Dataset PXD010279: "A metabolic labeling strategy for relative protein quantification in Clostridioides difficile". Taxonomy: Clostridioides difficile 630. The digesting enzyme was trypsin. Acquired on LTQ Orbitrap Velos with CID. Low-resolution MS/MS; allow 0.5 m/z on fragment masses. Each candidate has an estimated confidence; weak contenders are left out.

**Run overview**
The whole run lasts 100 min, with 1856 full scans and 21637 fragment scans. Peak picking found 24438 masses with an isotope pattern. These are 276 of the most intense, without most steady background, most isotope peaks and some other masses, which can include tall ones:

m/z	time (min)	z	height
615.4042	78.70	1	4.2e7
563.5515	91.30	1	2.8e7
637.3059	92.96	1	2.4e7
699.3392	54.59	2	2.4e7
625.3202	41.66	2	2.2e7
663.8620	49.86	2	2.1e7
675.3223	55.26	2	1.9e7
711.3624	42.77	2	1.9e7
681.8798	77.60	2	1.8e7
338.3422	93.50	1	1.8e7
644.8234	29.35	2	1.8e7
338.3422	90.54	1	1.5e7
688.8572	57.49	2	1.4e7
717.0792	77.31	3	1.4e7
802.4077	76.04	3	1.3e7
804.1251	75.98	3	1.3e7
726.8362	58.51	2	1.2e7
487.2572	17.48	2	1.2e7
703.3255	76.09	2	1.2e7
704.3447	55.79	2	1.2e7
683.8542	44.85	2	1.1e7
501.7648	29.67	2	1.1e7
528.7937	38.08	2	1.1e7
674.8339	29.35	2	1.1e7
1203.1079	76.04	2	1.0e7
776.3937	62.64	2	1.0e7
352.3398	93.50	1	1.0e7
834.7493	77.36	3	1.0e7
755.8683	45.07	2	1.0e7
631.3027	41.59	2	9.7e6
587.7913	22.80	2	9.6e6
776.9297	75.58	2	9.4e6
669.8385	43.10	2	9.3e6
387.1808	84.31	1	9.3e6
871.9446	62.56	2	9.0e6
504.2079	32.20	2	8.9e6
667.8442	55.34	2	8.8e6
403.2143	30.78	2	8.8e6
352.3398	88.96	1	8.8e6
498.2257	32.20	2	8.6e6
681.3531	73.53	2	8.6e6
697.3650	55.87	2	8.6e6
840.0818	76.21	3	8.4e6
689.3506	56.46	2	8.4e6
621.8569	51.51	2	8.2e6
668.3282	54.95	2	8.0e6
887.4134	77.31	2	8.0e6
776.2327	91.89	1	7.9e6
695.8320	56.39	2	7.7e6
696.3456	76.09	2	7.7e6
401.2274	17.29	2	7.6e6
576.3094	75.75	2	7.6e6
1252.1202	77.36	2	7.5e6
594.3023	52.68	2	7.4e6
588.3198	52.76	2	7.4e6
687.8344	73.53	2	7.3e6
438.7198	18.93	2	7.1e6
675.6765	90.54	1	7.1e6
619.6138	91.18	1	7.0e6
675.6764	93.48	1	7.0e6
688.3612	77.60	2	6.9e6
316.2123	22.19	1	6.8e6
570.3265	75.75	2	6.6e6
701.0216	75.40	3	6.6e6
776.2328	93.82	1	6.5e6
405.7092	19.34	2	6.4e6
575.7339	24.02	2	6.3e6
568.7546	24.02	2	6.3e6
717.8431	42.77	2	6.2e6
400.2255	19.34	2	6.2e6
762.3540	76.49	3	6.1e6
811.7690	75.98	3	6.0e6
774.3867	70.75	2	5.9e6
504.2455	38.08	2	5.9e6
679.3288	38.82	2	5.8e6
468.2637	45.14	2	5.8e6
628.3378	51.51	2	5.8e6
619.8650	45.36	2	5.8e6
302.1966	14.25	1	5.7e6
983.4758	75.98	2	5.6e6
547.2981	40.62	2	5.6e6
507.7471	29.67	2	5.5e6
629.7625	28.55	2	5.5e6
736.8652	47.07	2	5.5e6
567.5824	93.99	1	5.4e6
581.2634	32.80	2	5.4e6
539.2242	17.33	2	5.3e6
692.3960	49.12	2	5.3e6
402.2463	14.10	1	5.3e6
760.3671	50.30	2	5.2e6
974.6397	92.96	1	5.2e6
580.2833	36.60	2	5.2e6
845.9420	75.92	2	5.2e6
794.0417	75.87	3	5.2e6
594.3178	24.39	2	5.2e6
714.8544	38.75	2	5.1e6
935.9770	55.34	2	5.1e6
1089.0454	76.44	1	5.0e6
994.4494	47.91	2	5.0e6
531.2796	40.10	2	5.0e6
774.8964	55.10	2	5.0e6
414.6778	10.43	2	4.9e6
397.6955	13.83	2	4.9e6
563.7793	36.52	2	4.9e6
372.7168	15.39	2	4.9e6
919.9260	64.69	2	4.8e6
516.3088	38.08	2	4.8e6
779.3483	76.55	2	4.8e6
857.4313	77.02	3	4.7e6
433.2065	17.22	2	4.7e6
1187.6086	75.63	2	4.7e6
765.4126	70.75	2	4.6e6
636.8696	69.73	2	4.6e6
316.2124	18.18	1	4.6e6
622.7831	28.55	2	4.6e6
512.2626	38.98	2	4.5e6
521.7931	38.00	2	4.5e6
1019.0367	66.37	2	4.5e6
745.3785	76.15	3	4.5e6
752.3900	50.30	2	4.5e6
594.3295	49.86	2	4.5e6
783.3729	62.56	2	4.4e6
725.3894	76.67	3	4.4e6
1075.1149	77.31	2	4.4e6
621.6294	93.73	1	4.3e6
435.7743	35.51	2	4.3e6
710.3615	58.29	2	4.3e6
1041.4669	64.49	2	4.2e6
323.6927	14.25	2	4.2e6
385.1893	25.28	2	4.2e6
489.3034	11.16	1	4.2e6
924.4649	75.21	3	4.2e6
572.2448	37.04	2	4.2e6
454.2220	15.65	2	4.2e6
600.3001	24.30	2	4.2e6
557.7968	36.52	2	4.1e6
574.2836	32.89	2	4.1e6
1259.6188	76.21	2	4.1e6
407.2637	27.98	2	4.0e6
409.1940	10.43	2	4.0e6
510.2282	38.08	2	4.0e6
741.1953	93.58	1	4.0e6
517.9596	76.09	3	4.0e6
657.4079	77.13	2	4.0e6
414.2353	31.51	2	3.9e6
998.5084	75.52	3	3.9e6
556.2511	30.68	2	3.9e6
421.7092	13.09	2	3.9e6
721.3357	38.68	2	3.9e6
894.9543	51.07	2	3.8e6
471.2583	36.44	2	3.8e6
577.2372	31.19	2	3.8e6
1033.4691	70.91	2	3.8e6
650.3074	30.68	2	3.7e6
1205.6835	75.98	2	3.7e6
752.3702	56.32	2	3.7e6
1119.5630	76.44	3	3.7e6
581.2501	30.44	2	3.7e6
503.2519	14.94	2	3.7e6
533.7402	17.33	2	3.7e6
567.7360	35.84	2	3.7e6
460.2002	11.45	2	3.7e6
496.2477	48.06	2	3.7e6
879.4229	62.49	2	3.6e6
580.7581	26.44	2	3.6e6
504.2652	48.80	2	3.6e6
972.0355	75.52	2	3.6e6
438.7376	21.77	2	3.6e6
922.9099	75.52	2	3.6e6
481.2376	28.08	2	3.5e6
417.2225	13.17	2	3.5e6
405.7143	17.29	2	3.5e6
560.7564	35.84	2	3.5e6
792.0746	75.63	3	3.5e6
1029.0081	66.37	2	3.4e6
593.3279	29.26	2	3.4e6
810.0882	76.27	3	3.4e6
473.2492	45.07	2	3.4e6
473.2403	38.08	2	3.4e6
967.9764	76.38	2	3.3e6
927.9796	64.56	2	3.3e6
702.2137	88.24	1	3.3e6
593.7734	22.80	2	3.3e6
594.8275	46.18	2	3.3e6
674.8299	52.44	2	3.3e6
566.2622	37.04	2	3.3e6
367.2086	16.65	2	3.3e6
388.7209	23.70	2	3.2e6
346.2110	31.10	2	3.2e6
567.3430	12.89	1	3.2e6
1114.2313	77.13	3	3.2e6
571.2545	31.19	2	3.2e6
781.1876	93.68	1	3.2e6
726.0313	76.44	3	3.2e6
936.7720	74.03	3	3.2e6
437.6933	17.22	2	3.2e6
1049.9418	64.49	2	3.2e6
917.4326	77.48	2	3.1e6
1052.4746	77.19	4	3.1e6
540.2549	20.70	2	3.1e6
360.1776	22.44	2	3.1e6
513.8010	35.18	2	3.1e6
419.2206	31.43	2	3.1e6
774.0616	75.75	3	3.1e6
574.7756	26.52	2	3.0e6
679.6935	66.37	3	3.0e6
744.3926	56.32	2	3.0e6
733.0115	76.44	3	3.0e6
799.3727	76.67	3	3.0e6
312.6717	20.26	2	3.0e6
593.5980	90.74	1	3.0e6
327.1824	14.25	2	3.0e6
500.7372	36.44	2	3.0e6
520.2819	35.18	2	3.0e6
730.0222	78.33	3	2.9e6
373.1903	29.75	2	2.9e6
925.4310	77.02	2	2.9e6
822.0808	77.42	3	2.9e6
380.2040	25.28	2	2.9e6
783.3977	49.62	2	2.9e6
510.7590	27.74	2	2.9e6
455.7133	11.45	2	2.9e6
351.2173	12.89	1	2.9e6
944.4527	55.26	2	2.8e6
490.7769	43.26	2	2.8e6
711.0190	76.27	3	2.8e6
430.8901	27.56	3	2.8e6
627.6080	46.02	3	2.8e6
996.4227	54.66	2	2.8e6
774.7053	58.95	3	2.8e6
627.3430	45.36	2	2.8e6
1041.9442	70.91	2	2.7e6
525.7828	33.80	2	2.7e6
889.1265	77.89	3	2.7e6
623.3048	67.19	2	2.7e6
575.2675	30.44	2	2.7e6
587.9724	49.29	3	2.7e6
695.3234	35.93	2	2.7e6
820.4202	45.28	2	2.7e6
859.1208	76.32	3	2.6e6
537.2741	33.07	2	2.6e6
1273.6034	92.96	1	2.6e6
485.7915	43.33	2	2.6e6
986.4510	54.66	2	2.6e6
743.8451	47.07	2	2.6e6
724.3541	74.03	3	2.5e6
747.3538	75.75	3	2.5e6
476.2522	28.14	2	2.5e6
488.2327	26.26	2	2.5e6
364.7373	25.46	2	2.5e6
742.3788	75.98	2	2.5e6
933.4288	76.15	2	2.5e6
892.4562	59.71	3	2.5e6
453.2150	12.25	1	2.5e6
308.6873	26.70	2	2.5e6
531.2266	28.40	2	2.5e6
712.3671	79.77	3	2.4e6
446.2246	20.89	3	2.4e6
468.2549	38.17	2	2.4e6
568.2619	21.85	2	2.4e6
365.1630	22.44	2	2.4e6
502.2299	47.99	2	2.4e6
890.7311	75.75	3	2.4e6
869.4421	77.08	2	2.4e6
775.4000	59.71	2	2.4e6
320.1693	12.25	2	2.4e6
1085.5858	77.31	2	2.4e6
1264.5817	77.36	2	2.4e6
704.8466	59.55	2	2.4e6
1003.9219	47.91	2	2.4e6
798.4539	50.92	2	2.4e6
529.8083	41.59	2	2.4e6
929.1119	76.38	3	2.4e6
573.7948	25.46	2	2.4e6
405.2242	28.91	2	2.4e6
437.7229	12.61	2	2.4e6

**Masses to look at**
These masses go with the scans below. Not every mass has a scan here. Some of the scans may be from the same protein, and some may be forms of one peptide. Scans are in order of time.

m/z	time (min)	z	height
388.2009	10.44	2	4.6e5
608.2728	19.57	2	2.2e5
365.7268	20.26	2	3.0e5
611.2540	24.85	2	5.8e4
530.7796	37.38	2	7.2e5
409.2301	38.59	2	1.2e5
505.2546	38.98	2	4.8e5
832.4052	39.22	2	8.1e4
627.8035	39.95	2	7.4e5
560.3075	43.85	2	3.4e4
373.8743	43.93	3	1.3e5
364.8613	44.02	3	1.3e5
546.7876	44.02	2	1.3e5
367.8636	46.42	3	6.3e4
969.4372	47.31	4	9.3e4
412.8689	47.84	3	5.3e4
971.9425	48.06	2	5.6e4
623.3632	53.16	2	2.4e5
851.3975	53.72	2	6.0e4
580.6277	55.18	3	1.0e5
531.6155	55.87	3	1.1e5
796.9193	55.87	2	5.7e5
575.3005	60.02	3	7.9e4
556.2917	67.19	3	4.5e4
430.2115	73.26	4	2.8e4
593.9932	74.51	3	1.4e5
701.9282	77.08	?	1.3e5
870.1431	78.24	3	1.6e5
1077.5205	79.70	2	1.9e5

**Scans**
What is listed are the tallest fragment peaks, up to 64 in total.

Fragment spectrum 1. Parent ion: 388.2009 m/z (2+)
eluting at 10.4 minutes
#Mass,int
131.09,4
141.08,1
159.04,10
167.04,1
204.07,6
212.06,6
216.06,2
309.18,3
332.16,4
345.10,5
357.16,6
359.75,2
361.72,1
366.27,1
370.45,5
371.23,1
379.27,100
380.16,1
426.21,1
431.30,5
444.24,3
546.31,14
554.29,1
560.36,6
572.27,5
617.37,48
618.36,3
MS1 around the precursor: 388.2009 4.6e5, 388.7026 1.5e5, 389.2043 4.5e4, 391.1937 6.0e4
First choice: GTADVQGK (0.99)
Peak assignments:
- p-H2O++, 379.27
- y_6, 617.37
- y_5, 546.31
- b_2, 159.04
- y_2, 204.07
- b_3-H2O, 212.06
- b_6, 572.27
- y_4, 431.30
- b_4, 345.10
- y_3, 332.16
- a_2, 131.09
- b_5, 444.24
- y_6 isotope, 618.36
- y_6++, 309.18
- y_7++, 359.75
- y_4++, 216.06
- b_6-H2O, 554.29
- b_2-H2O, 141.08
- b_5-H2O, 426.21

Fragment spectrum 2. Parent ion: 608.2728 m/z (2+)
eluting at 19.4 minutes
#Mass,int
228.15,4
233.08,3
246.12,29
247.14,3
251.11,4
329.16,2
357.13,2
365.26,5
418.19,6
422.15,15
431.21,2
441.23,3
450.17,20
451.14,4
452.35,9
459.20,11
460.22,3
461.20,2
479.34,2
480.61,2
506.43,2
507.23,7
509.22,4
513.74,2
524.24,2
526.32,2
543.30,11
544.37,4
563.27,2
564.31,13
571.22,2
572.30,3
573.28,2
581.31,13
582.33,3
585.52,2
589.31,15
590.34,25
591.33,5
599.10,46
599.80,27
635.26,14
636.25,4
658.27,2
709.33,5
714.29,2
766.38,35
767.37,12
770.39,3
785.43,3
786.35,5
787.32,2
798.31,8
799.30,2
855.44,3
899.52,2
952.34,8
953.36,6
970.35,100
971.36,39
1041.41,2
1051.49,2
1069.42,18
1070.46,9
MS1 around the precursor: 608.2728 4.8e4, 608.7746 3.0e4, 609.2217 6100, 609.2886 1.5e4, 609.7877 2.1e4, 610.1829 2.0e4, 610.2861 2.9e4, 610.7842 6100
First choice: (pyro)-QSGGHGQYGDVK (0.99)
Peak assignments:
- b_10, 970.35
- p-H2O++, 599.10
- b_10 isotope, 971.36
- y_7, 766.38
- y_2, 246.12
- b_5, 450.17
- b_11, 1069.42
- a_5, 422.15
- b_7, 635.26
- y_5-NH3, 564.31
- y_5, 581.31
- y_7 isotope, 767.37
- y_8++, 452.35
- b_11 isotope, 1070.46
- b_8, 798.31
- b_10-H2O, 952.34
- b_6, 507.23
- y_4, 418.19
- y_6, 709.33
- y_10++, 509.22
- b_7 isotope, 636.25
- b_5 isotope, 451.14
- b_9, 855.44
- y_5 isotope, 582.33
- y_5-H2O, 563.27
- b_8 isotope, 799.30
- a_11, 1041.41
- b_11-H2O, 1051.49

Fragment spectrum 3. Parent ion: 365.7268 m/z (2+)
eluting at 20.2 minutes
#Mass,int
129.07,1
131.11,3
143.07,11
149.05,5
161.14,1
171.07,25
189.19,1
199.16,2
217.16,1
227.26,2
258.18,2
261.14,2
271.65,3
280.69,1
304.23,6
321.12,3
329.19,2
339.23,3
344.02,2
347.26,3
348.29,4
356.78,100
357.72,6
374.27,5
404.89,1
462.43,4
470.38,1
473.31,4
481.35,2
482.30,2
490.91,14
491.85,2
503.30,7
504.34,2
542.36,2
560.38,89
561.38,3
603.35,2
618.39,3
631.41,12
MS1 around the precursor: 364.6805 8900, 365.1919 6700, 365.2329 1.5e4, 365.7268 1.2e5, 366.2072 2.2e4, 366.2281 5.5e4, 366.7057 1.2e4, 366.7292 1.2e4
First choice: VASVLNK (0.99)
Peak assignments:
- p-H2O++, 356.78
- y_5, 560.38
- b_2, 171.07
- y_6, 631.41
- a_2, 143.07
- y_3, 374.27
- y_4, 473.31
- b_4-H2O, 339.23
- y_5 isotope, 561.38
- y_5-H2O, 542.36
- b_3, 258.18
- a_4, 329.19
- y_2, 261.14

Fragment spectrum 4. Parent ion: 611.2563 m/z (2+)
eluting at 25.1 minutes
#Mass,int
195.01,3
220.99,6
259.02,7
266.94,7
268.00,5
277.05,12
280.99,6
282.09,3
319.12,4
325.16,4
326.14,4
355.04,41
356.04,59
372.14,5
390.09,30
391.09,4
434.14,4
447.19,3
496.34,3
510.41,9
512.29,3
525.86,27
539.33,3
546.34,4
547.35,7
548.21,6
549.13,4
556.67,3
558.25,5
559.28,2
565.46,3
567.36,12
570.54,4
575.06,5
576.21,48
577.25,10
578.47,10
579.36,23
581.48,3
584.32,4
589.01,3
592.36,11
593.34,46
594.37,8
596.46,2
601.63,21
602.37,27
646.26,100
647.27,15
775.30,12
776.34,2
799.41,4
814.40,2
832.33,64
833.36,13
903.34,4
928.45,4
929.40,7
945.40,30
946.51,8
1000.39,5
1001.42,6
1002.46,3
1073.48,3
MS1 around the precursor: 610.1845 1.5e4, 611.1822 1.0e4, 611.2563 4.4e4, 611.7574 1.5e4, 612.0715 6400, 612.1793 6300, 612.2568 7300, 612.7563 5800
First choice: M(ox)ELGEPDDSGR (0.99)
Peak assignments:
- y_6, 646.26
- y_8, 832.33
- b_5, 576.21
- y_9, 945.40
- b_3, 390.09
- p-H2O++, 602.37
- y_6 isotope, 647.27
- y_8 isotope, 833.36
- b_2, 277.05
- y_7, 775.30
- b_5 isotope, 577.25
- y_9 isotope, 946.51
- b_2-H2O, 259.02
- b_5-H2O, 558.25
- b_3-H2O, 372.14
- y_3, 319.12
- b_3 isotope, 391.09
- y_4, 434.14
- y_9-NH3, 928.45
- b_8, 903.34
- b_4, 447.19
- y_8-H2O, 814.40
- y_7 isotope, 776.34
- b_5-H2O isotope, 559.28

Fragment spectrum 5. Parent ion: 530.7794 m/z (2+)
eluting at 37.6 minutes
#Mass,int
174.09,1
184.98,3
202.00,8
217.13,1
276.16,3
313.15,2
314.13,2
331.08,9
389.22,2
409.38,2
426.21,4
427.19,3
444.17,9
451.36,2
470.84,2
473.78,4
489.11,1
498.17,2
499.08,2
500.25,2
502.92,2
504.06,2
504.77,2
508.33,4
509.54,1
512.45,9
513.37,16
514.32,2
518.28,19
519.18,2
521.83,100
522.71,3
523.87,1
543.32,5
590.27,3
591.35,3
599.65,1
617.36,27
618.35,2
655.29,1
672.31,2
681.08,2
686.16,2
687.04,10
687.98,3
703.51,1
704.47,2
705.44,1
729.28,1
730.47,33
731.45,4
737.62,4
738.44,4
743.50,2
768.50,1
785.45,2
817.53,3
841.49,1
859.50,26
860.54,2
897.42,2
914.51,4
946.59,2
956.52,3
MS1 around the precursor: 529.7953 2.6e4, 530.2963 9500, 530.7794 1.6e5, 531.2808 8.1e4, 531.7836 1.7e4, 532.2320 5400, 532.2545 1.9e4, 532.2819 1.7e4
First choice: NSELVEIEK (0.99)
Peak assignments:
- p-H2O++, 521.83
- y_6, 730.47
- y_5, 617.36
- y_7, 859.50
- y_4, 518.28
- b_3, 331.08
- b_4, 444.17
- b_2, 202.00
- b_5, 543.32
- y_8++, 473.78
- b_8, 914.51
- y_6 isotope, 731.45
- b_4-H2O, 426.21
- b_2-NH3, 184.98
- y_2, 276.16
- b_7, 785.45
- b_8-NH3, 897.42
- b_6, 672.31
- y_3, 389.22
- y_8, 946.59
- y_4 isotope, 519.18
- y_7 isotope, 860.54
- y_5 isotope, 618.35

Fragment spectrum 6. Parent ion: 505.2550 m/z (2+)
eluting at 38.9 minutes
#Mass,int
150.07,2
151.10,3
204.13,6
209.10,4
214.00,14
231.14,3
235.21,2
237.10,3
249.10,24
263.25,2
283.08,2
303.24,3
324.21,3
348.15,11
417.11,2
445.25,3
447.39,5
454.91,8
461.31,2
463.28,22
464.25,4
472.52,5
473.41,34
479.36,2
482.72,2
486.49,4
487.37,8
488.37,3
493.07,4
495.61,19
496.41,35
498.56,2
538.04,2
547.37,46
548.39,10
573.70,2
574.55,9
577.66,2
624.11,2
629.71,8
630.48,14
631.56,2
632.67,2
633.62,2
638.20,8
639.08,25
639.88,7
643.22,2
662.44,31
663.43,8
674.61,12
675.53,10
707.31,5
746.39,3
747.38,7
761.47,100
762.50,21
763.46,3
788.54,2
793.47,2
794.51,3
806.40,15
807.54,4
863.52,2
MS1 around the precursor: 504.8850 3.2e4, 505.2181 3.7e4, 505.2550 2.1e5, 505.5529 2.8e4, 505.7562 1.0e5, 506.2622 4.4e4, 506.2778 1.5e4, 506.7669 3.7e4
First choice: TM(ox)VDPFVGK (0.99)
Peak assignments:
- y_7, 761.47
- y_5, 547.37
- p-H2O++, 496.41
- y_6, 662.44
- b_2, 249.10
- b_4, 463.28
- y_7 isotope, 762.50
- b_7, 806.40
- b_3, 348.15
- y_5 isotope, 548.39
- y_6 isotope, 663.43
- y_2, 204.13
- b_6, 707.31
- b_4 isotope, 464.25
- b_7 isotope, 807.54
- y_3, 303.24
- b_4-H2O, 445.25
- b_2-H2O, 231.14
- b_8, 863.52

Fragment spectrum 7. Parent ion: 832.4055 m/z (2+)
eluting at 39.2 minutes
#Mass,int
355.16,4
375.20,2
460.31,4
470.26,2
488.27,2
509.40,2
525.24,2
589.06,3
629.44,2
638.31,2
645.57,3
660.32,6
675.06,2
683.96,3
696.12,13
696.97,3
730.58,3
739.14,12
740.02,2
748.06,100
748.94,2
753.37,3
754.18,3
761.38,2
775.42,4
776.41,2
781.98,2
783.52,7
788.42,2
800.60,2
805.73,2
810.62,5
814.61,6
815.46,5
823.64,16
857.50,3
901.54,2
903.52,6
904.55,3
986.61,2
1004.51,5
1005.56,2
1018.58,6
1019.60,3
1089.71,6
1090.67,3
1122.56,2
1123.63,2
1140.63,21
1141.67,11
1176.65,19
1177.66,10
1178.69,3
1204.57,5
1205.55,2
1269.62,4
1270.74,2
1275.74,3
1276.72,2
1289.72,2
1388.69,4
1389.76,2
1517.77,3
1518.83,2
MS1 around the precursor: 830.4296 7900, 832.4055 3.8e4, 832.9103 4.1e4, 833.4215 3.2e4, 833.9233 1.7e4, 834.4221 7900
First choice: TGDTISADKDAEALEK (0.99)
Peak assignments:
- y_11, 1176.65
- p-H2O++, 823.64
- y_13++, 696.12
- y_11 isotope, 1177.66
- y_9, 1018.58
- y_6, 660.32
- y_8, 903.52
- y_10, 1089.71
- b_10, 1004.51
- b_12, 1204.57
- b_14, 1388.69
- y_7, 775.42
- b_15, 1517.77
- y_8 isotope, 904.55
- b_13, 1275.74
- y_12++, 645.57
- y_9 isotope, 1019.60
- y_14++, 753.37
- y_10 isotope, 1090.67
- b_15 isotope, 1518.83
- b_8, 761.38
- b_13 isotope, 1276.72
- y_12, 1289.72
- b_10-H2O, 986.61
- b_5, 488.27
- b_5-H2O, 470.26
- y_15++, 781.98
- b_10 isotope, 1005.56
- b_12 isotope, 1205.55
- b_4, 375.20
- y_7 isotope, 776.41
- b_14 isotope, 1389.76

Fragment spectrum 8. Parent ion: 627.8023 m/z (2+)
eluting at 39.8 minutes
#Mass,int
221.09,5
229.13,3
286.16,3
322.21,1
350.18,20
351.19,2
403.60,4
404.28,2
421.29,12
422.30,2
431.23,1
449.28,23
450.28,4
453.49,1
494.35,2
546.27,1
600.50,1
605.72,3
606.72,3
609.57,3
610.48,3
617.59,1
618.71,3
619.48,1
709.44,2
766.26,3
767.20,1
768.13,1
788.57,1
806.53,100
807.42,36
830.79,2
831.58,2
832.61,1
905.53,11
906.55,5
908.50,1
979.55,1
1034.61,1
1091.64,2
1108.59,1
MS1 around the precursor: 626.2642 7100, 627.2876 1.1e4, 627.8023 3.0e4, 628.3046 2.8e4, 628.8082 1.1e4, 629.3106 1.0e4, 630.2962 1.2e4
First choice: YGEVPSQFAEK (0.99)
Peak assignments:
- y_7, 806.53
- y_7 isotope, 807.42
- b_4, 449.28
- b_3, 350.18
- a_4, 421.29
- y_8, 905.53
- y_8 isotope, 906.55
- b_2, 221.09
- b_4 isotope, 450.28
- b_3 isotope, 351.19
- y_6, 709.44
- y_4, 494.35
- b_9, 979.55
- b_8, 908.50
- b_10, 1108.59
- a_3, 322.21

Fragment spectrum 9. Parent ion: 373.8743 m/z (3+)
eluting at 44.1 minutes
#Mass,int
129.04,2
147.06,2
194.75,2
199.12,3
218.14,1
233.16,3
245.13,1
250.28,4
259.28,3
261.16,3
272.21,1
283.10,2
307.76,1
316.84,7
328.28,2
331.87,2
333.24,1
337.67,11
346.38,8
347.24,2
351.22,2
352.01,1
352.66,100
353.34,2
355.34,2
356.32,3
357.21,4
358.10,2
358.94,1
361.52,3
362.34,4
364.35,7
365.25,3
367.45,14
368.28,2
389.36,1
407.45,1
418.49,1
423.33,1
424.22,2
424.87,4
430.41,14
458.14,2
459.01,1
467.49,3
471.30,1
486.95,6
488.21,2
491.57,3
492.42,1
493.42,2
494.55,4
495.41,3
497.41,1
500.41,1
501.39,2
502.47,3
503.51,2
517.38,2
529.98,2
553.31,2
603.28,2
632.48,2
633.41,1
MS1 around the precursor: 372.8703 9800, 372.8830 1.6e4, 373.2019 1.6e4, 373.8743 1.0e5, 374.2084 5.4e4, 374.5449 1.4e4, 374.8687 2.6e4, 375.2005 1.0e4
First choice: M(ox)LNIDEIKK (0.99)
Peak assignments:
- y_7++, 430.41
- y_5++, 316.84
- y_8++, 486.95
- b_3-H2O, 357.21
- y_4++, 259.28
- a_2, 233.16
- b_2, 261.16
- y_4, 517.38

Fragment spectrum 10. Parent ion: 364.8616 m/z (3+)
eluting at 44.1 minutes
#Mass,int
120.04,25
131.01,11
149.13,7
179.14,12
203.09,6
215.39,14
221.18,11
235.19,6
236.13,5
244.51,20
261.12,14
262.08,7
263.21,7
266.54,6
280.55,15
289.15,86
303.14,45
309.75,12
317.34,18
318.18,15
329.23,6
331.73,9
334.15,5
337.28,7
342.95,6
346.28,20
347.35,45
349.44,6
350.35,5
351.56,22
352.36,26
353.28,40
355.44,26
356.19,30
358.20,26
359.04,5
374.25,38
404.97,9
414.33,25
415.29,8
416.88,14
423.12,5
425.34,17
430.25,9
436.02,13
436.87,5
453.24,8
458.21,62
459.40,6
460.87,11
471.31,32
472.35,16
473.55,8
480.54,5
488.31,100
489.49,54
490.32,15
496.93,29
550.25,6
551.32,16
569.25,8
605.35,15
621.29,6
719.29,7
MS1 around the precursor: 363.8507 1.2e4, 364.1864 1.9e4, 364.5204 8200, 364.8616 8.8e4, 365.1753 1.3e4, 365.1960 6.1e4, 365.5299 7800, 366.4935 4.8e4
First choice: DKDVFNINK (0.99)
Peak assignments:
- y_4, 488.31
- b_4, 458.21
- b_5++, 303.14
- y_3, 374.25
- y_3-H2O, 356.19
- imm(F), 120.04
- y_7++, 425.34
- b_5, 605.35
- y_2, 261.12
- b_6, 719.29
- b_4 isotope, 459.40

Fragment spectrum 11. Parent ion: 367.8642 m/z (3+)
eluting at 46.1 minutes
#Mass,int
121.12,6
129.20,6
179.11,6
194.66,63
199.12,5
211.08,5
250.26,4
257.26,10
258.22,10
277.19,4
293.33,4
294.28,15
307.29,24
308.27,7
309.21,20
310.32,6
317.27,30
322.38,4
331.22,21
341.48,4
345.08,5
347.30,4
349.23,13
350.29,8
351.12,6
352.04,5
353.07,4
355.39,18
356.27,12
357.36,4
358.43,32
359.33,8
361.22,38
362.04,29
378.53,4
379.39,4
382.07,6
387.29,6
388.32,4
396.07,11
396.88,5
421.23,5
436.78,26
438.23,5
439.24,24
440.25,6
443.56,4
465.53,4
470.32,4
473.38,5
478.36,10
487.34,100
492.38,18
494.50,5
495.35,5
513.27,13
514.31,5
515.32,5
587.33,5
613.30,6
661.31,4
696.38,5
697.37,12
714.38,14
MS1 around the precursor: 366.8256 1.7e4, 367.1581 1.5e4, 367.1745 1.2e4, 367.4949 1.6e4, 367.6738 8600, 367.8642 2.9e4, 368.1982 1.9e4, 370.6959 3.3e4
First choice: KEQQEQRR (0.45) or KTGNTPDGRR (0.05)
Peak assignments, assuming the first:
- y_7++, 487.34
- y_5++ or a_3, 358.43
- y_2, 331.22
- b_2, 258.22
- y_7-H2O++, 478.36

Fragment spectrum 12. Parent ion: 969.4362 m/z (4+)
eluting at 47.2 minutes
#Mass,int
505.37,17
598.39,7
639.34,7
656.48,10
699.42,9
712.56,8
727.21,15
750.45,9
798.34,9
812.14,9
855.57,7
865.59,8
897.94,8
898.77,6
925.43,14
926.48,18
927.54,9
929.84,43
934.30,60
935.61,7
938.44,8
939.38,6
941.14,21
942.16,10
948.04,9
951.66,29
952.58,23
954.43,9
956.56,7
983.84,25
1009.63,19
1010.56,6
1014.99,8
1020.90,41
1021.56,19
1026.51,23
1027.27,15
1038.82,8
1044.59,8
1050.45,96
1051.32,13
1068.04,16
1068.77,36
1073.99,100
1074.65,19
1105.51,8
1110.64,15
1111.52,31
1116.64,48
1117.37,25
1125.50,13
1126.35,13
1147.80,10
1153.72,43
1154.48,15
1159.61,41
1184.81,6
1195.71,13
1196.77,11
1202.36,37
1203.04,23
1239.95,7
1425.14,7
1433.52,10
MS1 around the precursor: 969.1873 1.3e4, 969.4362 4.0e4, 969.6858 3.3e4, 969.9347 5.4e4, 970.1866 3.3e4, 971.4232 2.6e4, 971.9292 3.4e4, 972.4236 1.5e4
First choice: no confident match

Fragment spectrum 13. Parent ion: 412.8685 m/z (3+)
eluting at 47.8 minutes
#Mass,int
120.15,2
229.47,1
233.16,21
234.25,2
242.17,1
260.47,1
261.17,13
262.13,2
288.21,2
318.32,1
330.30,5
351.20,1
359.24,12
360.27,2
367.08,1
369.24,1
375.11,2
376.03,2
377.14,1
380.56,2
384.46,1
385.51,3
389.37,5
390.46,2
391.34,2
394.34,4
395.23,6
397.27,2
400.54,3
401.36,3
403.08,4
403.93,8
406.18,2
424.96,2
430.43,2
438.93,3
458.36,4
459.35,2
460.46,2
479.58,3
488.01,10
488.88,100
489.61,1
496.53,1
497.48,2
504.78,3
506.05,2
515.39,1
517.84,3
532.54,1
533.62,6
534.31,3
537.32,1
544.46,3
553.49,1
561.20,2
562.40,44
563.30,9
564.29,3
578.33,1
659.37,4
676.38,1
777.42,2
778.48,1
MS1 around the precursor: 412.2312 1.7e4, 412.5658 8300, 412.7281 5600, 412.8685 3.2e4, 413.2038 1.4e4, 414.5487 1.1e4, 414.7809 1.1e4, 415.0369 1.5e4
First choice: IFGMEPDDKGK (0.95)
Peak assignments:
- y_9++, 488.88
- y_5 or y_10++, 562.40
- a_2, 233.16
- b_2, 261.17
- y_6++, 330.30
- y_6, 659.37

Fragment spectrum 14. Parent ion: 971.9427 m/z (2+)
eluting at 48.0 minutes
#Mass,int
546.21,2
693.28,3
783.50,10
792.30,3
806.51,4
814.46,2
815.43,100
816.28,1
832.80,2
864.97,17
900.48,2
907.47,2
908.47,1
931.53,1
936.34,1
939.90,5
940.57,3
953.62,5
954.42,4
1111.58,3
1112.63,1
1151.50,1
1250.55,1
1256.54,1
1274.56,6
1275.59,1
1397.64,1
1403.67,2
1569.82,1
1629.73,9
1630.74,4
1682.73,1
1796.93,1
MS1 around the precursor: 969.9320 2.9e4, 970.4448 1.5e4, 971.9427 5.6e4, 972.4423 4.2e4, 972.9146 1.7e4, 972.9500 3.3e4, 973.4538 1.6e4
First choice: ITVPEEYM(ox)GDVM(ox)GDINK (0.99)
Peak assignments:
- y_14++, 815.43
- y_15++, 864.97
- y_14, 1629.73
- y_11, 1274.56
- y_14-H2O++, 806.51
- y_14 isotope, 1630.74
- y_10, 1111.58
- y_7, 792.30
- y_6, 693.28
- y_8, 907.47
- b_7-H2O, 814.46
- b_12, 1397.64
- y_11 isotope, 1275.59
- y_10 isotope, 1112.63
- y_8 isotope, 908.47
- b_10, 1151.50
- b_15, 1682.73

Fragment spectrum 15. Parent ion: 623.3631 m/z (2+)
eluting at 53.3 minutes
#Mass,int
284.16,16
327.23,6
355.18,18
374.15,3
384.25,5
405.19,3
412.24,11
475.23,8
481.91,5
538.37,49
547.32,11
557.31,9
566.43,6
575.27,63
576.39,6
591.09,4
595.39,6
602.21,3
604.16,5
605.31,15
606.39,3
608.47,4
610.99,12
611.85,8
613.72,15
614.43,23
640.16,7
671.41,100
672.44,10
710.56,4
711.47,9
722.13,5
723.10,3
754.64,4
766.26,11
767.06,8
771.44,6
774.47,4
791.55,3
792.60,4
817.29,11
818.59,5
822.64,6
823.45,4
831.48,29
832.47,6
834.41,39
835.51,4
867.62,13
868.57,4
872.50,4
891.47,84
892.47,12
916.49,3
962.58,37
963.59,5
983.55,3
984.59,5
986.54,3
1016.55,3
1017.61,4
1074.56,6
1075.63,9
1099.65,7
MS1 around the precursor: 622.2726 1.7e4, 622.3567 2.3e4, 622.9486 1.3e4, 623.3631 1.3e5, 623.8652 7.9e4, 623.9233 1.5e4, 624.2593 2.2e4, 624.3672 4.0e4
First choice: GILAGYPVTNIK (0.99)
Peak assignments:
- y_6, 671.41
- y_8, 891.47
- b_6, 575.27
- y_10++, 538.37
- y_7, 834.41
- y_9, 962.58
- p-H2O++, 614.43
- b_4, 355.18
- b_3, 284.16
- y_8 isotope, 892.47
- a_6, 547.32
- b_5, 412.24
- b_6-H2O or y_5-NH3, 557.31
- y_10, 1075.63
- y_4, 475.23
- b_11, 1099.65
- b_6 isotope, 576.39
- b_8, 771.44
- a_4, 327.23
- a_5, 384.25
- y_9 isotope, 963.59
- y_7 isotope, 835.51
- b_9, 872.50
- y_3, 374.15
- b_10, 986.54

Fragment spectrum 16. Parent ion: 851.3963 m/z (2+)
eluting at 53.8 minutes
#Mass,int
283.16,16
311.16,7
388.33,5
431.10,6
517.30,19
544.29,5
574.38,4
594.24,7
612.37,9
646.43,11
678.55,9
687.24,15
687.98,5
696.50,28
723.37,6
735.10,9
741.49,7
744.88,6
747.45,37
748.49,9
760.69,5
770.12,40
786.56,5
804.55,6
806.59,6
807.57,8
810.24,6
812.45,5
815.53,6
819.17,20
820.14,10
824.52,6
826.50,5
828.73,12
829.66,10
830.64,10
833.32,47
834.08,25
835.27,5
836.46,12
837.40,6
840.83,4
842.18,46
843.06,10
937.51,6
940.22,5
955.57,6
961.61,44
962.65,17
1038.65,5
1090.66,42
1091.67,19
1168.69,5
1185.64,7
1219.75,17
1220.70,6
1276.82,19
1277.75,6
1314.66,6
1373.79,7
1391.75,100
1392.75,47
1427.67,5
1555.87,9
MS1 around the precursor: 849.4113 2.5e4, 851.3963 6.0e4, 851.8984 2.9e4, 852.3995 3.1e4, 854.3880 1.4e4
First choice: YFN(deam)GEELTTEEIQK (0.98)
Peak assignments:
- y_12, 1391.75
- y_12 isotope, 1392.75
- p-H2O++, 842.18
- y_8, 961.61
- y_9, 1090.66
- y_13++, 770.12
- y_6, 747.45
- y_12++, 696.50
- y_9 isotope, 1091.67
- y_11, 1276.82
- y_4, 517.30
- y_10, 1219.75
- y_8 isotope, 962.65
- a_2, 283.16
- b_7-H2O, 836.46
- y_5, 646.43
- y_6 isotope, 748.49
- b_13, 1555.87
- b_5, 612.37
- y_12-H2O, 1373.79
- b_5-H2O, 594.24
- b_6, 741.49
- b_10, 1185.64
- b_2, 311.16
- b_11, 1314.66
- b_8-H2O, 937.51
- b_8, 955.57
- b_6-H2O, 723.37
- y_10 isotope, 1220.70
- y_11 isotope, 1277.75
- a_7, 826.50
- b_9-H2O, 1038.65
- b_10-NH3, 1168.69
- y_3, 388.33
- b_12, 1427.67

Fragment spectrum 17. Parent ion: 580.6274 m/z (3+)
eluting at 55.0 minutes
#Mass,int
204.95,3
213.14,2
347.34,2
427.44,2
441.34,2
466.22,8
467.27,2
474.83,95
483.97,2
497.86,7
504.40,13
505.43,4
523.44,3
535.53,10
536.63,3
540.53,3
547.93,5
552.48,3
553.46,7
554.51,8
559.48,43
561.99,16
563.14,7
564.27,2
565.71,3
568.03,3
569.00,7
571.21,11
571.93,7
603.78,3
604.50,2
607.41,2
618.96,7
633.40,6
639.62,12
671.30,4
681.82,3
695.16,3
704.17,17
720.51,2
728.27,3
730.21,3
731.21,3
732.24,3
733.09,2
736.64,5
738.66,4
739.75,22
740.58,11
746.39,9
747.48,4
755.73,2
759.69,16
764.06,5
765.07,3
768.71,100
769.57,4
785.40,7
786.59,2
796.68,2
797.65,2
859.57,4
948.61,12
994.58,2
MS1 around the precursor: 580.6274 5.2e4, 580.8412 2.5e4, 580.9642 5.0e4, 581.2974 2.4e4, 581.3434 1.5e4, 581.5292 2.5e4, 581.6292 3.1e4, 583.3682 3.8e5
First choice: GM(ox)EEAHPILLEPIM(ox)K (0.99)
Peak assignments:
- y_13++, 768.71
- y_12++, 704.17
- y_13-H2O++, 759.69
- y_14+++, 561.99
- y_4, 504.40
- y_11++, 639.62
- y_9++, 535.53
- y_6, 746.39
- b_10++, 554.51
- b_11++, 618.96
- b_9++, 497.86
- y_5, 633.40
- y_6 isotope, 747.48
- y_4 isotope, 505.43
- y_7, 859.57
- b_6, 671.30
- b_8++, 441.34
- b_14++, 797.65
- b_9, 994.58

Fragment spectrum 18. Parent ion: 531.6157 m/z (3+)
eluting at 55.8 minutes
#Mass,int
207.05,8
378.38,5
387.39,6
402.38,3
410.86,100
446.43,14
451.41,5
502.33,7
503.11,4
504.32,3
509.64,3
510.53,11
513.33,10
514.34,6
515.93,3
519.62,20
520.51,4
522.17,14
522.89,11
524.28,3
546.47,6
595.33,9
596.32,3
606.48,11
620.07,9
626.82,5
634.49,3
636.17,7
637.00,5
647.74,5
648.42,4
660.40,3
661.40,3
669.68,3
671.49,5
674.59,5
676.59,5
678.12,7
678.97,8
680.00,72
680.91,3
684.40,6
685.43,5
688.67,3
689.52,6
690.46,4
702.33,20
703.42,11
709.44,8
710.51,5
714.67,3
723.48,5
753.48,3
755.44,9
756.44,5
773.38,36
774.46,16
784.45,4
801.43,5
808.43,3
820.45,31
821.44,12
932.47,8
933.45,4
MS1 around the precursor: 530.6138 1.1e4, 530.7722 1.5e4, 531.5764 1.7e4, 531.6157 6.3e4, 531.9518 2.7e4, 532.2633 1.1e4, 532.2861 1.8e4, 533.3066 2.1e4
First choice: QIIFAEAPQAETFK (0.99)
Peak assignments:
- y_7++, 410.86
- b_7, 773.38
- y_7, 820.45
- b_6, 702.33
- b_7 isotope, 774.46
- y_8++, 446.43
- y_7 isotope, 821.44
- b_6 isotope, 703.42
- y_9++, 510.53
- y_5, 595.33
- y_11++, 620.07
- b_7-H2O, 755.44
- b_4, 502.33
- b_6-H2O, 684.40
- y_10++, 546.47
- y_6, 723.48
- y_4, 524.28
- y_5 isotope, 596.32

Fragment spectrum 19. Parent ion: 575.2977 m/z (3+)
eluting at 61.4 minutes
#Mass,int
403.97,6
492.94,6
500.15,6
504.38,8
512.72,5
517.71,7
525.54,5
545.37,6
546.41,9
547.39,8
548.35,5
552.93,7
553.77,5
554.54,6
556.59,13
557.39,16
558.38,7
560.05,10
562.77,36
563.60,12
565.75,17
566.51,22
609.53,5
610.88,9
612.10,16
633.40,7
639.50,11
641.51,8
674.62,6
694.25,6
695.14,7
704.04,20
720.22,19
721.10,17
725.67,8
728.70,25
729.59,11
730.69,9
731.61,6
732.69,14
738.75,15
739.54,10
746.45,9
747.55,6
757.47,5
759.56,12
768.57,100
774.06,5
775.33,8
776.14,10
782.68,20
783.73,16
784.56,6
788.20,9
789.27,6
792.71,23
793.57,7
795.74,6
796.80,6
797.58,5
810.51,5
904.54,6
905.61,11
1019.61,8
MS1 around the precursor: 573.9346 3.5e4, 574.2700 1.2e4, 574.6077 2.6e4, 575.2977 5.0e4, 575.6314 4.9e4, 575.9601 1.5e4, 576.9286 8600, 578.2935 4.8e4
Relative to scan 17, the neutral mass is about 15.99 Da lighter. The peaks in common include that scan's y_4, y_5, y_6, y_11++, y_12++ and y_13++. Moved by the same mass, divided by the ion's charge: that scan's b_10++ to 546.41, b_11++ to 610.88, y_14+++ to 556.59.
First choice: GMEEAHPILLEPIM(ox)K (0.95)
Peak assignments:
- y_13++, 768.57
- y_12++, 704.04
- y_14+++, 556.59
- y_11++, 639.50
- y_6, 746.45
- b_11++, 610.88
- b_10++, 546.41
- y_4, 504.38
- y_5, 633.40
- b_5-H2O, 500.15

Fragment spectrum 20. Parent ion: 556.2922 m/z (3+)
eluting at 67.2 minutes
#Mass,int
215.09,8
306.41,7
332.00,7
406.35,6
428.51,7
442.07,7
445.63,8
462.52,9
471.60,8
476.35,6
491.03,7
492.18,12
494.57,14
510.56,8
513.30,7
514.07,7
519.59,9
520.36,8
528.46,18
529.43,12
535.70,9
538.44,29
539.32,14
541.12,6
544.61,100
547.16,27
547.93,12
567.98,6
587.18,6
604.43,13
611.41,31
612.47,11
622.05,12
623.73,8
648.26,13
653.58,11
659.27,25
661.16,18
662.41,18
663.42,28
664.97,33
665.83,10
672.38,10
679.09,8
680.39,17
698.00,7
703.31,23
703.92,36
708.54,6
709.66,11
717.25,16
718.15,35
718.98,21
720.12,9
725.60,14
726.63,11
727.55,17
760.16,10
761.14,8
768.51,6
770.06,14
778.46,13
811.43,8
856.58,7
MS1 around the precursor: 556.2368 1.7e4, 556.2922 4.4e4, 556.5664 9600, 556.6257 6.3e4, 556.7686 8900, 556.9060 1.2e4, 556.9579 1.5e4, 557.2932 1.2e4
First choice: TNLIETIAYTANTNK (0.99)
Peak assignments:
- b_13++, 703.92
- y_5, 547.16
- y_6, 648.26
- b_12++, 653.58
- b_6, 672.38
- y_7, 811.43
- b_9++, 510.56
- b_8, 856.58
- y_4, 476.35
- y_7++, 406.35

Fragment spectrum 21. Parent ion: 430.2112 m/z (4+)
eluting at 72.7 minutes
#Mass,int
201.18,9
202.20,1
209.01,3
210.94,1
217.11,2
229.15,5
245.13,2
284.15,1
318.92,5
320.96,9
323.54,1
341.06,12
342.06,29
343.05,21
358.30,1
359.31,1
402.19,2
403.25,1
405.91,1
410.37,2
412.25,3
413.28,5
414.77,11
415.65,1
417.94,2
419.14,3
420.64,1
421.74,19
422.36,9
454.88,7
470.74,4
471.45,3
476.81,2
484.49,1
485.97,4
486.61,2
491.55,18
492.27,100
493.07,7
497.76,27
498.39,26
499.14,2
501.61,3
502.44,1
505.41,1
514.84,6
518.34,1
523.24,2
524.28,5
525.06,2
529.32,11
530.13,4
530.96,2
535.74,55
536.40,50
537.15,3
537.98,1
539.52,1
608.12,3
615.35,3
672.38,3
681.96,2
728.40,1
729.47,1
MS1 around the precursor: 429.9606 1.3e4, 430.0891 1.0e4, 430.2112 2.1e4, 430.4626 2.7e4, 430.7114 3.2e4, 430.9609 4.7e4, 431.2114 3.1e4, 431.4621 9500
First choice: no reliable match

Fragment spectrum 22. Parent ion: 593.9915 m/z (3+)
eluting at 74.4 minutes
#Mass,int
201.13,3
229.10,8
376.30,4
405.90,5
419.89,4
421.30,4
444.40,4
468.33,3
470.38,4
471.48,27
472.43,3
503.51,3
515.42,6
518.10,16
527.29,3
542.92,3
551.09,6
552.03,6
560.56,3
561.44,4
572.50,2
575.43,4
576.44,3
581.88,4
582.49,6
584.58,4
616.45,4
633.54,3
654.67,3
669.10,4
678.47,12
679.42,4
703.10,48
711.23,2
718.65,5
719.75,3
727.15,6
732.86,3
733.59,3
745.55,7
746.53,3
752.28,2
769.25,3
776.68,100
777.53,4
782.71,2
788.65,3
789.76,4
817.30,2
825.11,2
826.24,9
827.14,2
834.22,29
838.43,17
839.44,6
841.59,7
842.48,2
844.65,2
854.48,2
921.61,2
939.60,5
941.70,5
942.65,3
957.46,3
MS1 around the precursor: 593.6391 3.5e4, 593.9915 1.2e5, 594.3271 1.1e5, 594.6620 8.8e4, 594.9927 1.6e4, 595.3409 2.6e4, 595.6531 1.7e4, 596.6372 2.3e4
First choice: IDFPKPQIYYAVTPK (0.99)
Peak assignments:
- y_13++, 776.68
- y_12++, 703.10
- y_14++, 834.22
- y_13+++, 518.10
- y_6, 678.47
- b_2, 229.10
- y_7, 841.59
- y_5, 515.42
- b_8, 939.60
- y_7++, 421.30
- b_3, 376.30
- b_8++, 470.38
- y_6 isotope, 679.42
- y_4, 444.40
- b_8-H2O, 921.61
- y_7 isotope, 842.48

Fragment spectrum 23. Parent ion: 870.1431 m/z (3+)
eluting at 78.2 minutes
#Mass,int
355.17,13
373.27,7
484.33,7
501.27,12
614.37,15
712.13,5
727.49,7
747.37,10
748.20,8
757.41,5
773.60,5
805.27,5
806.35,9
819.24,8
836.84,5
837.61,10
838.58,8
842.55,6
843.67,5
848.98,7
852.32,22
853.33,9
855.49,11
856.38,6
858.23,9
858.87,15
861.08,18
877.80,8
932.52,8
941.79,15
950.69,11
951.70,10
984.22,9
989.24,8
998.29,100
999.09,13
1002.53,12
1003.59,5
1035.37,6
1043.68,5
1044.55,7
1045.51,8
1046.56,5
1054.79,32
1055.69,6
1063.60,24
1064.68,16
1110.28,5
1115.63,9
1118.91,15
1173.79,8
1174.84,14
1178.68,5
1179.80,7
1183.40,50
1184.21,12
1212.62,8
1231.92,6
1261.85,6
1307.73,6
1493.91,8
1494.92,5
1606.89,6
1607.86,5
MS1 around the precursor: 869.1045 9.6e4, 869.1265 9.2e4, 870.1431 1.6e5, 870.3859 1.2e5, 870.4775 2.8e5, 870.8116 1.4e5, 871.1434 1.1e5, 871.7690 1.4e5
First choice: IPVLATLELLDEDALM(ox)QILQEPK (0.99)
Peak assignments:
- b_18++, 998.29
- b_21++, 1183.40
- b_19++, 1054.79
- b_10, 1063.60
- b_10 isotope, 1064.68
- y_5, 614.37
- b_17++, 941.79
- b_20++, 1118.91
- y_3-H2O, 355.17
- y_8, 1002.53
- y_4, 501.27
- y_7, 855.49
- b_9, 950.69
- b_8, 837.61
- b_14++, 747.37
- y_9, 1115.63
- b_17-H2O++ or b_9-H2O, 932.52
- b_18-H2O++, 989.24
- b_14, 1493.91
- y_4-NH3, 484.33
- y_3, 373.27
- y_6, 727.49
- b_22++, 1231.92
- y_7 isotope, 856.38
- b_15, 1606.89
- b_12, 1307.73
- b_11, 1178.68
- y_8 isotope, 1003.59
- y_13++, 773.60
- b_14 isotope, 1494.92
- b_15 isotope, 1607.86
- b_13++, 712.13

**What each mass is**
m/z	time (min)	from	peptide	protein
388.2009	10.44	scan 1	GTADVQGK	fusA1
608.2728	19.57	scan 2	(pyro)-QSGGHGQYGDVK	fusA1
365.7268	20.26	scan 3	VASVLNK	fusA1
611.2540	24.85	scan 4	M(ox)ELGEPDDSGR	aspB1
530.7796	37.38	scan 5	NSELVEIEK	fusA1
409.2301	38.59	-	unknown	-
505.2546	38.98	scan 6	TM(ox)VDPFVGK	fusA1
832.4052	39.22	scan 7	TGDTISADKDAEALEK	fusA1
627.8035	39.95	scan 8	YGEVPSQFAEK	fusA1
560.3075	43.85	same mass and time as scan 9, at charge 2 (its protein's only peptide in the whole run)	M(ox)LNIDEIKK	fabZ (rests on one peptide)
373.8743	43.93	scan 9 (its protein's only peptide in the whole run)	M(ox)LNIDEIKK	fabZ (rests on one peptide)
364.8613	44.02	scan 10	DKDVFNINK	fusA1
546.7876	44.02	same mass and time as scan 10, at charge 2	DKDVFNINK	fusA1
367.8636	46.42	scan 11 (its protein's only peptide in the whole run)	KEQQEQRR (only a guess)	Membrane protein Tn5397, CTn3-Orf15 (Q188U3), if the peptide is right (rests on one peptide)
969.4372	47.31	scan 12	unknown	-
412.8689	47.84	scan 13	IFGMEPDDKGK	fusA1
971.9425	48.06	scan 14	ITVPEEYM(ox)GDVM(ox)GDINK	fusA1
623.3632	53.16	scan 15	GILAGYPVTNIK	fusA1
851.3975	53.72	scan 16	YFN(deam)GEELTTEEIQK	fusA1
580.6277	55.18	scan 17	GM(ox)EEAHPILLEPIM(ox)K	fusA1
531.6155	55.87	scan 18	QIIFAEAPQAETFK	fusA1
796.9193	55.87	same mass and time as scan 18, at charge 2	QIIFAEAPQAETFK	fusA1
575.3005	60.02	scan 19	GMEEAHPILLEPIM(ox)K	fusA1
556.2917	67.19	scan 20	TNLIETIAYTANTNK	fusA1
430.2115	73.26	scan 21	unknown	-
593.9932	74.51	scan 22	IDFPKPQIYYAVTPK	fusA1
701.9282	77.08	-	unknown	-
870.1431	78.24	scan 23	IPVLATLELLDEDALM(ox)QILQEPK	clpX
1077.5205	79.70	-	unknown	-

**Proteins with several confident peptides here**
- Scans 1, 2, 3, 5, 6, 7, 8, 10, 13, 14, 15, 16, 17, 18, 19, 20 and 22: 16 peptides of Elongation factor G (EF-G) (fusA1, Q18CA6). These scans cover residues 23-37, 199-212, 266-274, 288-296, 310-318, 335-365, 373-379, 438-445, 449-460, 500-511, 540-554, 557-573, 578-602 and 624-634 of its 642 residues.